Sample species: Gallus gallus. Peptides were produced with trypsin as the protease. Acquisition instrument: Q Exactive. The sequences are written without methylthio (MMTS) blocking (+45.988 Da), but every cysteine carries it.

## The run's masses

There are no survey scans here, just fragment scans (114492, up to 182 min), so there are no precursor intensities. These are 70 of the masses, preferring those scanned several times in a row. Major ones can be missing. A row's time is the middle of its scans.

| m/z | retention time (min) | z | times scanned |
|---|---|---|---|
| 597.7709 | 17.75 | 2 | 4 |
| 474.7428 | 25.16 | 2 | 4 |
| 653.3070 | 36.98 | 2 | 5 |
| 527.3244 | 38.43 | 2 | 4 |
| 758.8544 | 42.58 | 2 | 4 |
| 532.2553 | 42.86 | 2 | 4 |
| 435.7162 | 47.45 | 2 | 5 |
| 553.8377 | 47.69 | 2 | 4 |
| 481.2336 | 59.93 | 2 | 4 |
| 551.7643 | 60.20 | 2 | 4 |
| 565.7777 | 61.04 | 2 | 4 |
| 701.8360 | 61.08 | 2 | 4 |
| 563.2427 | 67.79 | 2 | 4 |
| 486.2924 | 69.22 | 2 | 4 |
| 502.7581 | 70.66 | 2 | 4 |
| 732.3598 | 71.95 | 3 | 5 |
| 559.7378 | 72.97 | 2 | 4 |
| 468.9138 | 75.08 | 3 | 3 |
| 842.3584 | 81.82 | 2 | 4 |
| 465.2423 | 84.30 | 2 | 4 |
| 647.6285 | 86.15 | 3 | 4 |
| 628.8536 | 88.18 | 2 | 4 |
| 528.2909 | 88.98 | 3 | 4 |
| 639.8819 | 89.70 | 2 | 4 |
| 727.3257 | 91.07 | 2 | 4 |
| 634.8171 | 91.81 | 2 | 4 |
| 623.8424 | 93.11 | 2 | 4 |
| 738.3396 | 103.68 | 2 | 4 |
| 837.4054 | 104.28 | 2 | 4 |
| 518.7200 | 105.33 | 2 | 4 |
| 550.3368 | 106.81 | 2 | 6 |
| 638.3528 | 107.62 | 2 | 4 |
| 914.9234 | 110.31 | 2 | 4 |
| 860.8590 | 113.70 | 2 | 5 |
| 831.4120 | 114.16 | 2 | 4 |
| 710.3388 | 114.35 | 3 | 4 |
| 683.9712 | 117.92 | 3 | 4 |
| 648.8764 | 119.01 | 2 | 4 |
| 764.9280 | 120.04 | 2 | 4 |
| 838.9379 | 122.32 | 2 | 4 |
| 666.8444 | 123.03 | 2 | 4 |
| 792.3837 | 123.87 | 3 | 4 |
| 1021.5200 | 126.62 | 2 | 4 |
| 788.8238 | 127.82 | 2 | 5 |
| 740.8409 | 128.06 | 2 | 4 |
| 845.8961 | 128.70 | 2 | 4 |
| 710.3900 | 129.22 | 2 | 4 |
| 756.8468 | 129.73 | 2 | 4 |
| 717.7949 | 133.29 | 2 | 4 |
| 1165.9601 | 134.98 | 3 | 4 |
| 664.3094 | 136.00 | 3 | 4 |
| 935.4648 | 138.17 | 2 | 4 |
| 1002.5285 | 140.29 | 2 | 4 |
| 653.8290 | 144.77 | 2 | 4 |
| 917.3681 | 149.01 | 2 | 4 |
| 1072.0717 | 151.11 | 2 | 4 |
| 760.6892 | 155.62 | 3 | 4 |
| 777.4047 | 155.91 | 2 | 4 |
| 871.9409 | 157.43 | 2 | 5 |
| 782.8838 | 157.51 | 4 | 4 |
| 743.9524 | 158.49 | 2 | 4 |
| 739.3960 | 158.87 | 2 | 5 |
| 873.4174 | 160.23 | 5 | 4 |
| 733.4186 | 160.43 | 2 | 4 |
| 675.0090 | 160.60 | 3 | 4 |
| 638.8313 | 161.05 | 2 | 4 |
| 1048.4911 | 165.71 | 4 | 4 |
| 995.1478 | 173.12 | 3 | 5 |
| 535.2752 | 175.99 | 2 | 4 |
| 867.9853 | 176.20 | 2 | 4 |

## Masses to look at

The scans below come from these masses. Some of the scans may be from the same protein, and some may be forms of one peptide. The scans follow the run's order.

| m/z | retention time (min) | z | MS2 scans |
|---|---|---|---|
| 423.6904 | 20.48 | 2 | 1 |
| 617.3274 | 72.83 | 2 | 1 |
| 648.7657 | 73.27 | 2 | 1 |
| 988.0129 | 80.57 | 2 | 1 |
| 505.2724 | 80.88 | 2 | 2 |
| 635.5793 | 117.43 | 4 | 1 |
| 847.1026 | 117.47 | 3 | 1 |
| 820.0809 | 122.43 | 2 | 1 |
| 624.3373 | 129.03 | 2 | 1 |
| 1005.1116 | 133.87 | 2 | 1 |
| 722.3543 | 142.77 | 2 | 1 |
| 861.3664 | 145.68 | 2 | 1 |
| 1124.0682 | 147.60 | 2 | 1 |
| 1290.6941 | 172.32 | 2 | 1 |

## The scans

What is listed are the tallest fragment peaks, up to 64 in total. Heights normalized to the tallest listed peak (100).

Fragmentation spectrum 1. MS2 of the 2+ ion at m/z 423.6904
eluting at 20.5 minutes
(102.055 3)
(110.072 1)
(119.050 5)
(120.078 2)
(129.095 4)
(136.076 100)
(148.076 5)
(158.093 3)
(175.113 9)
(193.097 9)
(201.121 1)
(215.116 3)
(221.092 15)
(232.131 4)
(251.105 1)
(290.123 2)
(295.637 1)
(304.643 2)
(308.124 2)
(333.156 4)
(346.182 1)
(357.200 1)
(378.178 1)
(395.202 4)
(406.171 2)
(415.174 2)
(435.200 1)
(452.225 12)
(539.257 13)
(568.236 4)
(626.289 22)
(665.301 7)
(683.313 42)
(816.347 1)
Sequences that fit:
* YGSSGYGR - 0.99
Protein: Serine/arginine-rich splicing factor 2 (SRSF2, P30352)
Assigned peaks: 136.076 -> imm. Y, 158.093 -> y1-NH3, 193.097 -> a2, 215.116 -> y2-NH3, 221.092 -> b2, 304.643 -> y6-H2O(2+), 308.124 -> b3, 333.156 -> y7-H2O(2+), 378.178 -> y3-NH3, 395.202 -> y3, 415.174 -> precursor-NH3(2+), 435.200 -> y4-NH3, 452.225 -> y4, 539.257 -> y5, 626.289 -> y6, 665.301 -> y7-H2O, 683.313 -> y7

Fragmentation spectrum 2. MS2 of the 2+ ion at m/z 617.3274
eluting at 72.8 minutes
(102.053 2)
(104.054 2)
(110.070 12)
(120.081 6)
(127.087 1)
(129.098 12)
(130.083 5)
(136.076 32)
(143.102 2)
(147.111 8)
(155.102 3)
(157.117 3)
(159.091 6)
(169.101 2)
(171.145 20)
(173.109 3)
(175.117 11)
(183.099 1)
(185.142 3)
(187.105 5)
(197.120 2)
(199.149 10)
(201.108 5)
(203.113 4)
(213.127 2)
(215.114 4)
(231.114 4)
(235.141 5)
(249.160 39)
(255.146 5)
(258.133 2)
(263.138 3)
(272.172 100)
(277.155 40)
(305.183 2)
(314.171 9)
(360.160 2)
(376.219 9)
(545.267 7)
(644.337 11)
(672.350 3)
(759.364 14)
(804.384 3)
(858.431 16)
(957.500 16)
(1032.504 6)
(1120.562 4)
Sequences that fit:
* IYVVDVGTDPR - 0.99
Protein: Methanethiol oxidase (SELENBP1, A0A8V1ABZ5)
Assigned peaks: 136.076 -> imm. Y, 175.117 -> y1, 249.160 -> a2, 255.146 -> y2-NH3, 263.138 -> int. YV, 272.172 -> y2, 277.155 -> b2, 314.171 -> int. VVD, 376.219 -> b3, 545.267 -> y5, 644.337 -> y6, 759.364 -> y7, 858.431 -> y8, 957.500 -> y9, 1120.562 -> y10

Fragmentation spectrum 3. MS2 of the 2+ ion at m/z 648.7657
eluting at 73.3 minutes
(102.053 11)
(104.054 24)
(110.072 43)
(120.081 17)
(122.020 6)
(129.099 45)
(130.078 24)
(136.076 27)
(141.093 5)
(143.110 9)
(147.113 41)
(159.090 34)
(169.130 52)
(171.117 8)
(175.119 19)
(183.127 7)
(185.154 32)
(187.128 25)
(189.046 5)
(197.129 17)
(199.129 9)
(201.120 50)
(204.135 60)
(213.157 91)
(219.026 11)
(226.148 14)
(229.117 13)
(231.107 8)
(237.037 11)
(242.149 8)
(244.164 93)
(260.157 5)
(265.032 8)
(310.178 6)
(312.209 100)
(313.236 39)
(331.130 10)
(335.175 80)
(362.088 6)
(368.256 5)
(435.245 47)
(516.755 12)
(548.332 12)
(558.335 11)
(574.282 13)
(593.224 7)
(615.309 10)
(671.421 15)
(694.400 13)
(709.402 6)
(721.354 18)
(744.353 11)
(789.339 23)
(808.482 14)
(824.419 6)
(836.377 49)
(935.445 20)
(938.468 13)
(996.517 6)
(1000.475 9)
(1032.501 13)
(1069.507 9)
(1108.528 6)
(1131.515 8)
Sequences that fit:
* CDPVDFSQDPK - 0.99
Protein: Elongation of very long chain fatty acids protein 1 (ELOVL1, A0A8V0ZRH3)
Assigned peaks: 120.081 -> imm. F, 147.113 -> y1, 237.037 -> a2, 244.164 -> y2, 265.032 -> b2, 362.088 -> b3, 516.755 -> y9(2+), 574.282 -> y5, 721.354 -> y6, 836.377 -> y7, 935.445 -> y8, 1032.501 -> y9

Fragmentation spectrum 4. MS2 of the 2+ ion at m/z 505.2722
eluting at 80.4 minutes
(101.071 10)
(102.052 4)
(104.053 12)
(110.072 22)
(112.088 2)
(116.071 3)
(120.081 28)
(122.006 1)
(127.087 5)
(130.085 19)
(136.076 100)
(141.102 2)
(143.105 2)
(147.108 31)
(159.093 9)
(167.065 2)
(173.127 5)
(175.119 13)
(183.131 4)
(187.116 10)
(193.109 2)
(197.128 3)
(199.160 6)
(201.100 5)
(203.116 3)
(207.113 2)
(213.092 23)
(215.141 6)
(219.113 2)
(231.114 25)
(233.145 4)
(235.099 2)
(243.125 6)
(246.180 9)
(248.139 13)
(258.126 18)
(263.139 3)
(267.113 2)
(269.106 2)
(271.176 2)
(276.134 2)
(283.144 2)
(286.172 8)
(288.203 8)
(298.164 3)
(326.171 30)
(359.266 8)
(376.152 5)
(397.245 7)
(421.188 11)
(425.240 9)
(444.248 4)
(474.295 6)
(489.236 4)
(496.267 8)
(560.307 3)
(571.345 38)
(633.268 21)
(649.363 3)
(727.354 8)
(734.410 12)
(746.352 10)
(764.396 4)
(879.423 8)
Sequences that fit:
* QFYPDLVK - 0.99
Protein: Methanethiol oxidase (SELENBP1, A0A8V1ABZ5)
Assigned peaks: 101.071 -> a1, 120.081 -> imm. F, 130.085 -> y1-NH3, 136.076 -> imm. Y, 246.180 -> y2, 248.139 -> a2, 258.126 -> b2-H2O, 276.134 -> b2, 326.171 -> int. PDL, 359.266 -> y3, 376.152 -> int. YPD, 421.188 -> b3-H2O, 425.240 -> int. PDLV, 474.295 -> y4, 489.236 -> int. YPDL, 496.267 -> precursor-H2O(2+), 571.345 -> y5, 633.268 -> b5-H2O, 734.410 -> y6, 746.352 -> b6-H2O

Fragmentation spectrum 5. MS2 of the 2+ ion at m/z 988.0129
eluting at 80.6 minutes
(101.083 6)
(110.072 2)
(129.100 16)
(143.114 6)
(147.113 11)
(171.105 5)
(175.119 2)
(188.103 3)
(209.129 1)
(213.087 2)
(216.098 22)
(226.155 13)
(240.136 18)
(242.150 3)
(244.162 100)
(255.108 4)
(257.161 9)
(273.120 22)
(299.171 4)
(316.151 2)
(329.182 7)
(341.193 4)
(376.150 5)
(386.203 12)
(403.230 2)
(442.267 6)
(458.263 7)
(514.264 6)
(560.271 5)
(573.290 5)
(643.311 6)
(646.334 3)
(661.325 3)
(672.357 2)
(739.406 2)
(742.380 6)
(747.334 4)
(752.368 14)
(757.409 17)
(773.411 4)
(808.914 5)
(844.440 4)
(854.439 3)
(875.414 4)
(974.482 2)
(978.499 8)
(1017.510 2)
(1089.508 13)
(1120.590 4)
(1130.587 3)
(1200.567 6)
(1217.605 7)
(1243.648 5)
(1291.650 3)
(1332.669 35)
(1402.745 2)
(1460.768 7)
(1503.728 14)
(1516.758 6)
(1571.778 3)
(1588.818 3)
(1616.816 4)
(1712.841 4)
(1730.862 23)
Sequences that fit:
* NTGIQKPDYLATVDVDPK at M+1 - 0.99
Protein: Methanethiol oxidase (SELENBP1, A0A8V1ABZ5)
Assigned peaks: 147.113 -> y1, 188.103 -> a2, 213.087 -> int. PD, 216.098 -> b2, 226.155 -> y2-H2O, 242.150 -> int. IQ, 244.162 -> y2, 255.108 -> b3-H2O, 257.161 -> int. QK, 273.120 -> b3, 299.171 -> int. GIQ, 316.151 -> int. TVD, 376.150 -> int. PDY, 386.203 -> b4, 458.263 -> y4, 514.264 -> b5, 560.271 -> int. PDYLA, 573.290 -> y5, 672.357 -> y6, 739.406 -> b7, 773.411 -> y7, 844.440 -> y8, 854.439 -> b8, 978.499 -> precursor-H2O(2+), 1017.510 -> b9, 1120.590 -> y10, 1130.587 -> b10, 1217.605 -> y11-H2O, 1332.669 -> y12, 1460.768 -> y13, 1516.758 -> b14, 1571.778 -> y14-NH3, 1588.818 -> y14, 1712.841 -> b16-H2O, 1730.862 -> b16

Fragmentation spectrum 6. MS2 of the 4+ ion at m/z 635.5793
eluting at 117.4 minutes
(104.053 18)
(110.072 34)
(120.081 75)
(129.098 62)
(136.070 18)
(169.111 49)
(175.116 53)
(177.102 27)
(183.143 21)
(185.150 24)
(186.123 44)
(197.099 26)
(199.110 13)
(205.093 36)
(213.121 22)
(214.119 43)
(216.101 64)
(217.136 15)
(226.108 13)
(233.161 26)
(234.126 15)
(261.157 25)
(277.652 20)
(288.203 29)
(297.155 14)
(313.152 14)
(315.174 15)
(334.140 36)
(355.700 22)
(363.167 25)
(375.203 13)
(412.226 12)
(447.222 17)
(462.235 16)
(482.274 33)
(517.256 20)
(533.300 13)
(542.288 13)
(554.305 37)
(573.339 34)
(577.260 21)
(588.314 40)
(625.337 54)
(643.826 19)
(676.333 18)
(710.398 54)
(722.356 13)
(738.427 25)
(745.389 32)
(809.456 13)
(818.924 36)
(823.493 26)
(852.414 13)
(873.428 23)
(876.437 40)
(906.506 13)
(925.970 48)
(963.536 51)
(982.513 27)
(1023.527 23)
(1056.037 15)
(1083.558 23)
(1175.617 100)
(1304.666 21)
Sequences that fit:
* VNTNFLVDFGKEPDGPALAHEIR - 0.99
Protein: Methanethiol oxidase (SELENBP1, A0A8V1ABZ5)
Assigned peaks: 110.072 -> imm. H, 120.081 -> imm. F, 175.116 -> y1, 186.123 -> a2, 214.119 -> b2, 277.652 -> y4(2+), 288.203 -> y2, 297.155 -> b3-H2O, 363.167 -> int. TNF, 375.203 -> int. NFL, 462.235 -> int. FGKE, 482.274 -> y9(2+), 554.305 -> y4, 588.314 -> y11(2+), 625.337 -> y5, 643.826 -> y12-H2O(2+), 722.356 -> b13-H2O(2+), 738.427 -> y6, 745.389 -> y14(2+), 809.456 -> y7, 818.924 -> y15(2+), 876.437 -> y16(2+), 906.506 -> y8, 925.970 -> y17(2+), 963.536 -> y9, 982.513 -> y18(2+), 1056.037 -> y19(2+), 1175.617 -> y11, 1304.666 -> y12

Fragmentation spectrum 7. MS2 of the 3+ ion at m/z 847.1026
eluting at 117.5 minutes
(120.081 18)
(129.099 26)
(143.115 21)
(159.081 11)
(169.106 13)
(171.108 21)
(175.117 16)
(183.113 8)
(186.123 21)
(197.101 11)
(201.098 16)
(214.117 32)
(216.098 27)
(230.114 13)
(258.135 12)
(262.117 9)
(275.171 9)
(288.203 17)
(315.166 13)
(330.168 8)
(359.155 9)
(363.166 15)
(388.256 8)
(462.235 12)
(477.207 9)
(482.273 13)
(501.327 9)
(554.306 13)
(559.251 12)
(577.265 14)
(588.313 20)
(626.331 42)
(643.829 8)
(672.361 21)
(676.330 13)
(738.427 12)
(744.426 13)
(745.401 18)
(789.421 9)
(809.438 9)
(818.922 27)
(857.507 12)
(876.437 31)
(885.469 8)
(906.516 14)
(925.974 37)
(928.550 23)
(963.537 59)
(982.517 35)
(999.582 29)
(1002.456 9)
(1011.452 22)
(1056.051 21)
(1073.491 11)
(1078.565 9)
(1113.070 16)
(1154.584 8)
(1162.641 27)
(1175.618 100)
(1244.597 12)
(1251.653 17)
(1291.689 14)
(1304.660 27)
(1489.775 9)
Same neutral mass as scan 6, at another charge and at about the same time. The peaks in common include scan 6's y11, y11(2+), y12, y15(2+), y16(2+), y17(2+), y18(2+) and y19(2+).
Sequences that fit:
* VNTNFLVDFGKEPDGPALAHEIR - 0.99
Protein: Methanethiol oxidase (SELENBP1, A0A8V1ABZ5)
Assigned peaks: 120.081 -> imm. F, 175.117 -> y1, 186.123 -> a2, 214.117 -> b2, 216.098 -> int. NT, 262.117 -> int. NF, 288.203 -> y2, 315.166 -> b3, 363.166 -> int. TNF, 462.235 -> int. FGKE, 477.207 -> int. NTNF, 482.273 -> y9(2+), 554.306 -> y4, 559.251 -> b5-NH3, 588.313 -> y11(2+), 643.829 -> y12-H2O(2+), 738.427 -> y6, 818.922 -> y15(2+), 876.437 -> y16(2+), 906.516 -> y8, 925.974 -> y17(2+), 963.537 -> y9, 982.517 -> y18(2+), 1056.051 -> y19(2+), 1078.565 -> y10, 1113.070 -> y20(2+), 1154.584 -> y21-H2O(2+), 1175.618 -> y11, 1304.660 -> y12, 1489.775 -> y14
Looks chimeric with: AVTGAEYAAINELIQK [z=2] - 275.171 -> y2, 388.256 -> y3, 744.426 -> y6, 857.507 -> y7, 928.550 -> y8, 999.582 -> y9, 1162.641 -> y10, 1291.689 -> y11

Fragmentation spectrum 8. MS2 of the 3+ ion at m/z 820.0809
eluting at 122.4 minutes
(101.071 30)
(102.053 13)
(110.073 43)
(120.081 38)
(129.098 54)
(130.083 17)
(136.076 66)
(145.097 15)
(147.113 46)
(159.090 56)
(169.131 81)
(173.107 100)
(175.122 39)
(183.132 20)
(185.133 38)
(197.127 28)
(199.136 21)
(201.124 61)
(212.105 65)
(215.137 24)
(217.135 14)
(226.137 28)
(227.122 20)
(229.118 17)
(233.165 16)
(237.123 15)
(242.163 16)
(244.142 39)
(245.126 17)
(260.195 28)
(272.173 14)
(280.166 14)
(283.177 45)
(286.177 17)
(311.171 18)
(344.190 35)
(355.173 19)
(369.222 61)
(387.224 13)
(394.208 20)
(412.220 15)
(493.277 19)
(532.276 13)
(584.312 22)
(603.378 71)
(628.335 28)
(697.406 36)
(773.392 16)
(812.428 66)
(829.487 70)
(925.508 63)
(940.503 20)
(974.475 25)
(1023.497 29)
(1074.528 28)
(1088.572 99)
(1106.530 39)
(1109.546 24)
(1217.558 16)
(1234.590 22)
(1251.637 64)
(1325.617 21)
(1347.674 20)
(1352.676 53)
Sequences that fit:
* GGPVTVVEDKELQCQPEPFVIK - 0.99
Protein: Methanethiol oxidase (SELENBP1, A0A8V1ABZ5)
Assigned peaks: 101.071 -> imm. Q, 120.081 -> imm. F, 147.113 -> y1, 212.105 -> b3, 260.195 -> y2, 283.177 -> a4, 311.171 -> b4, 394.208 -> b5-H2O, 412.220 -> b5, 493.277 -> b6-H2O, 603.378 -> y5, 829.487 -> y7, 940.503 -> y8-NH3, 974.475 -> y16(2+), 1074.528 -> y18(2+), 1106.530 -> y9, 1217.558 -> y10-NH3, 1234.590 -> y10, 1347.674 -> y11

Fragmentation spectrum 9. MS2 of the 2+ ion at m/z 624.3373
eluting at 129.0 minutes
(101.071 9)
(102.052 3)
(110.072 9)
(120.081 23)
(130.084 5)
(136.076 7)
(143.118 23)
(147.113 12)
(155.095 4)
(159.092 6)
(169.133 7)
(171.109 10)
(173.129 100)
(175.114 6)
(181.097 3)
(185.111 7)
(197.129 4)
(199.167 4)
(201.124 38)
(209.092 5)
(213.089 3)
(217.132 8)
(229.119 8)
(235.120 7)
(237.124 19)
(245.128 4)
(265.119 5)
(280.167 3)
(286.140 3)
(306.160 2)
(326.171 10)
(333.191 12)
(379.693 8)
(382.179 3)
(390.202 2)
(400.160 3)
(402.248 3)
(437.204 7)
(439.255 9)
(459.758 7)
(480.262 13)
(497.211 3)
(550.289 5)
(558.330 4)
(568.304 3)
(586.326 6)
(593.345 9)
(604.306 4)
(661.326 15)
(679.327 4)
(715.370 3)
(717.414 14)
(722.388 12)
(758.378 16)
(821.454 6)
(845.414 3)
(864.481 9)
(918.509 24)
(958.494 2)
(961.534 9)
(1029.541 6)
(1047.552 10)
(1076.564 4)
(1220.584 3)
Sequences that fit:
* TVEPVELFWK - 0.99
Protein: Methanethiol oxidase (SELENBP1, A0A8V1ABZ5)
Assigned peaks: 120.081 -> imm. F, 130.084 -> y1-NH3, 147.113 -> y1, 159.092 -> imm. W, 169.133 -> int. PV-CO, 173.129 -> a2, 197.129 -> int. PV, 201.124 -> b2, 229.119 -> int. VE, 326.171 -> int. VEP, 333.191 -> y2, 390.202 -> int. ELF, 439.255 -> int. PVEL, 459.758 -> y7(2+), 480.262 -> y3, 586.326 -> int. PVELF, 593.345 -> y4, 722.388 -> y5, 821.454 -> y6, 918.509 -> y7, 1029.541 -> y8-H2O, 1047.552 -> y8
Looks chimeric with: GIDPFSLDALAK [z=2] - 286.140 -> b3, 717.414 -> y7, 864.481 -> y8, 961.534 -> y9, 1076.564 -> y10

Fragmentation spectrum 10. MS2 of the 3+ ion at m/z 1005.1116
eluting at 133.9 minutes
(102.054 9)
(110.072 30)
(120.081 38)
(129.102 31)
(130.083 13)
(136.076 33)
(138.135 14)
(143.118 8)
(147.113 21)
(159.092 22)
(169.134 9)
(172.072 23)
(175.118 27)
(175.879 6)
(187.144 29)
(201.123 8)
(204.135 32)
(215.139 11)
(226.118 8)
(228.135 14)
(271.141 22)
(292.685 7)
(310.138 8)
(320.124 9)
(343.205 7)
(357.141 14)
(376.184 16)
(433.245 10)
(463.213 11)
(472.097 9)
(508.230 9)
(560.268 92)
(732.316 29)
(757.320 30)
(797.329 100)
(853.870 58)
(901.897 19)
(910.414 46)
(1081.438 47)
Sequences that fit:
* GNVANPHTSHCLGSGDILISCLGDPSGN(+0.98)GK - 0.90
Protein: Methanethiol oxidase (SELENBP1, A0A8V1ABZ5)
Assigned peaks: 110.072 -> imm. H, 129.102 -> y1-H2O, 147.113 -> y1, 172.072 -> b2, 201.123 -> int. IS, 204.135 -> y2, 271.141 -> b3, 357.141 -> int. GDPS, 376.184 -> y4, 463.213 -> y5, 560.268 -> y6, 732.316 -> y8, 797.329 -> b16(2+), 853.870 -> b17(2+), 901.897 -> b18-NH3(2+), 910.414 -> b18(2+), 1081.438 -> y11

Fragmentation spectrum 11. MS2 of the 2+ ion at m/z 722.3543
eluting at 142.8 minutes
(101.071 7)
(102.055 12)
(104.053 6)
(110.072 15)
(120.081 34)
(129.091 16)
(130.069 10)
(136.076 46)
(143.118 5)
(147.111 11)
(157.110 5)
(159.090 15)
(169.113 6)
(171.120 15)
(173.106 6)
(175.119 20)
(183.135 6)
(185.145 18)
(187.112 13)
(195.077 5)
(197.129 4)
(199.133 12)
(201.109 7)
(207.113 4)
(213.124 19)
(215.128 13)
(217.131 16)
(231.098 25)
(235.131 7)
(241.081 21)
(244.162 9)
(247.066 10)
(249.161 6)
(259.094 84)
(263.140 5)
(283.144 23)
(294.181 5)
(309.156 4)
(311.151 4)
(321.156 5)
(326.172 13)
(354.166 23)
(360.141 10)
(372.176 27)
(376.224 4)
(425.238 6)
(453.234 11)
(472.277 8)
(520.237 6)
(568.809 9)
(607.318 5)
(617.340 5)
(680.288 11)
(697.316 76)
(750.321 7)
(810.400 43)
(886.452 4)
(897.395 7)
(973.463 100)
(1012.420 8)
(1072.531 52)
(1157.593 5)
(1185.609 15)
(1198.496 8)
Sequences that fit:
* EEIVYLPCIYR - 0.99
Protein: Methanethiol oxidase (SELENBP1, A0A8V1ABZ5)
Assigned peaks: 102.055 -> a1, 136.076 -> imm. Y, 157.110 -> y1-H2O, 175.119 -> y1, 231.098 -> a2, 241.081 -> b2-H2O, 259.094 -> b2, 263.140 -> int. VY, 321.156 -> y2-NH3, 354.166 -> b3-H2O, 360.141 -> int. LPC, 372.176 -> b3, 376.224 -> int. IVY, 453.234 -> b4-H2O, 680.288 -> y5-NH3, 697.316 -> y5, 810.400 -> y6, 973.463 -> y7, 1072.531 -> y8, 1185.609 -> y9

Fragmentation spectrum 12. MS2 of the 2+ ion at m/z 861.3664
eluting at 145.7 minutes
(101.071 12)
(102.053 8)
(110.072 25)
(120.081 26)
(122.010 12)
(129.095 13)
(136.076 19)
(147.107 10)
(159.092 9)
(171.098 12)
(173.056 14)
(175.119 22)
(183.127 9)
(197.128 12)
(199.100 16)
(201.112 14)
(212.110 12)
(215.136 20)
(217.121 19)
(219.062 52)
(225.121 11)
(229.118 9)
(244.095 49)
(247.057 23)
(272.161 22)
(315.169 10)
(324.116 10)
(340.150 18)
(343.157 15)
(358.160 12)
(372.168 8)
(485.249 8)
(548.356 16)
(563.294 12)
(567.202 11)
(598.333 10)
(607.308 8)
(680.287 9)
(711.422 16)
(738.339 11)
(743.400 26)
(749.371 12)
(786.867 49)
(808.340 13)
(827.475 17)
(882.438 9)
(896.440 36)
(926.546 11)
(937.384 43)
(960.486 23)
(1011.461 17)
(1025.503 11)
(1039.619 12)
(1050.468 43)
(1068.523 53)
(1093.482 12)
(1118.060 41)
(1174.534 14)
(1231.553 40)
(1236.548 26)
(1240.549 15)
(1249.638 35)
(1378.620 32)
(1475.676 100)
Sequences that fit:
* CPPFGYDFWYQPR - 0.99
Protein: Methanethiol oxidase (SELENBP1, A0A8V1ABZ5)
Assigned peaks: 101.071 -> imm. Q, 120.081 -> imm. F, 122.010 -> a1, 136.076 -> imm. Y, 159.092 -> imm. W, 175.119 -> y1, 219.062 -> a2, 247.057 -> b2, 563.294 -> y4, 738.339 -> y11(2+), 749.371 -> y5, 786.867 -> y12(2+), 896.440 -> y6, 1011.461 -> y7, 1174.534 -> y8, 1231.553 -> y9, 1378.620 -> y10, 1475.676 -> y11

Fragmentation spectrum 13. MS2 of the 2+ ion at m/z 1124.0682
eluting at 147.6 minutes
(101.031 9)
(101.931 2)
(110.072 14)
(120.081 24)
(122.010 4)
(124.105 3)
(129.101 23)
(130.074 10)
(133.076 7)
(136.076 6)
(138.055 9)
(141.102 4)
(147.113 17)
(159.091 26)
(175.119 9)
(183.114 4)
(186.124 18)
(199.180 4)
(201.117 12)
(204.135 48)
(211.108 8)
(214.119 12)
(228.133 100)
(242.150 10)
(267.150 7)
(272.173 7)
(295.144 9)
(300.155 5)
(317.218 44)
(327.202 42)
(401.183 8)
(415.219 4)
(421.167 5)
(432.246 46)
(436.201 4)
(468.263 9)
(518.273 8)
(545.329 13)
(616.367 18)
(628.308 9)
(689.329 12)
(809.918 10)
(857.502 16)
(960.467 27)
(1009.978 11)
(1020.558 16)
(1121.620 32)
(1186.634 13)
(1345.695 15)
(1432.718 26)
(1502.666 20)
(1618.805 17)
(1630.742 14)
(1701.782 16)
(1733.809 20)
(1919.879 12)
Sequences that fit:
* INVWDWSSHTYLQAIDLGK at M+1 - 0.99
Protein: Methanethiol oxidase (SELENBP1, A0A8V1ABZ5)
Assigned peaks: 110.072 -> imm. H, 129.101 -> y1-H2O, 136.076 -> imm. Y, 147.113 -> y1, 159.091 -> imm. W, 186.124 -> y2-H2O, 204.135 -> y2, 211.108 -> b2-NH3, 214.119 -> int. NV, 228.133 -> b2, 242.150 -> int. LQ, 300.155 -> int. AID, 317.218 -> y3, 327.202 -> b3, 401.183 -> int. VWD, 415.219 -> y4-NH3, 432.246 -> y4, 545.329 -> y5, 616.367 -> y6, 628.308 -> b5, 809.918 -> y14(2+), 857.502 -> y8, 960.467 -> y16(2+), 1020.558 -> y9, 1121.620 -> y10, 1345.695 -> y12, 1432.718 -> y13, 1618.805 -> y14, 1630.742 -> b13, 1701.782 -> b14

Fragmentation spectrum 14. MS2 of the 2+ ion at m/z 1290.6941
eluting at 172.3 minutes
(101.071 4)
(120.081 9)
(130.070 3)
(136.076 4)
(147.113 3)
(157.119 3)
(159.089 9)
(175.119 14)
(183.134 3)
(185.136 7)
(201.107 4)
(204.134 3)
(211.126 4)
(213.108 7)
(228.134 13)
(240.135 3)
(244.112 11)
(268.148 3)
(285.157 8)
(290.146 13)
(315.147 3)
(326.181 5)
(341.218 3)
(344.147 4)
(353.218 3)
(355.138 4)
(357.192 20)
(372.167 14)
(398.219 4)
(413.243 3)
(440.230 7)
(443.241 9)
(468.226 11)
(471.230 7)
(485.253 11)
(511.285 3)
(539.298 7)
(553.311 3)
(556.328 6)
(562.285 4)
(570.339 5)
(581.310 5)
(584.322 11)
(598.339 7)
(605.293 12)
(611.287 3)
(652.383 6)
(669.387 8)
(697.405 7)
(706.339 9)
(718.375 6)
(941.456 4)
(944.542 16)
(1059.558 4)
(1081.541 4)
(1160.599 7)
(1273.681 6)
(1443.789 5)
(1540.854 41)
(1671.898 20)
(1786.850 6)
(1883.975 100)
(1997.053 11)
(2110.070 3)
Sequences that fit:
* VQGWLLPDMPGLITDILISLDDR - 0.99
Protein: Methanethiol oxidase (SELENBP1, A0A8V1ABZ5)
Assigned peaks: 101.071 -> imm. Q, 159.089 -> imm. W, 175.119 -> y1, 228.134 -> b2, 285.157 -> b3, 290.146 -> y2, 344.147 -> int. LDD, 357.192 -> int. GWL, 372.167 -> int. QGW, 443.241 -> a4, 471.230 -> b4, 485.253 -> int. QGWL, 584.322 -> b5, 605.293 -> y5, 611.287 -> int. PDMPGL, 697.405 -> b6, 718.375 -> y6, 944.542 -> y8, 1059.558 -> y9, 1160.599 -> y10, 1273.681 -> y11, 1443.789 -> y13, 1540.854 -> y14, 1671.898 -> y15, 1883.975 -> y17, 1997.053 -> y18

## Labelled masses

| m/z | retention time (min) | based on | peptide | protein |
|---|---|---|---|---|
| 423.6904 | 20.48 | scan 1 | YGSSGYGR | SRSF2 |
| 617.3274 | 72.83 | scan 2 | IYVVDVGTDPR | SELENBP1 |
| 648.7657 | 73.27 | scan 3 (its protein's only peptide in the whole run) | CDPVDFSQDPK | ELOVL1 (rests on one peptide) |
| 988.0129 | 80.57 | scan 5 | NTGIQKPDYLATVDVDPK at M+1 | SELENBP1 |
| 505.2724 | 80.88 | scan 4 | QFYPDLVK | SELENBP1 |
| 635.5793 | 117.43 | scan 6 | VNTNFLVDFGKEPDGPALAHEIR | SELENBP1 |
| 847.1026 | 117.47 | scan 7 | VNTNFLVDFGKEPDGPALAHEIR | SELENBP1 |
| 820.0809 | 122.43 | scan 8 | GGPVTVVEDKELQCQPEPFVIK | SELENBP1 |
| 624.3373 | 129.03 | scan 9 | TVEPVELFWK | SELENBP1 |
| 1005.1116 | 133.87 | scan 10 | GNVANPHTSHCLGSGDILISCLGDPSGN(+0.98)GK | SELENBP1 |
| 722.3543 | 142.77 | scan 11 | EEIVYLPCIYR | SELENBP1 |
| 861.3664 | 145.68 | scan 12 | CPPFGYDFWYQPR | SELENBP1 |
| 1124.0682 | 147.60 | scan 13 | INVWDWSSHTYLQAIDLGK at M+1 | SELENBP1 |
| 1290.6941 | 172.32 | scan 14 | VQGWLLPDMPGLITDILISLDDR | SELENBP1 |

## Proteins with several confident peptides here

- Scans 2, 4, 5, 6, 7, 8, 9, 10, 11, 12, 13 and 14: 11 peptides of Methanethiol oxidase (SELENBP1, A0A8V1ABZ5). These scans cover residues 6-34, 86-96, 103-142, 165-177, 213-231, 283-305, 343-364, 397-404 and 423-445 of its 457 residues.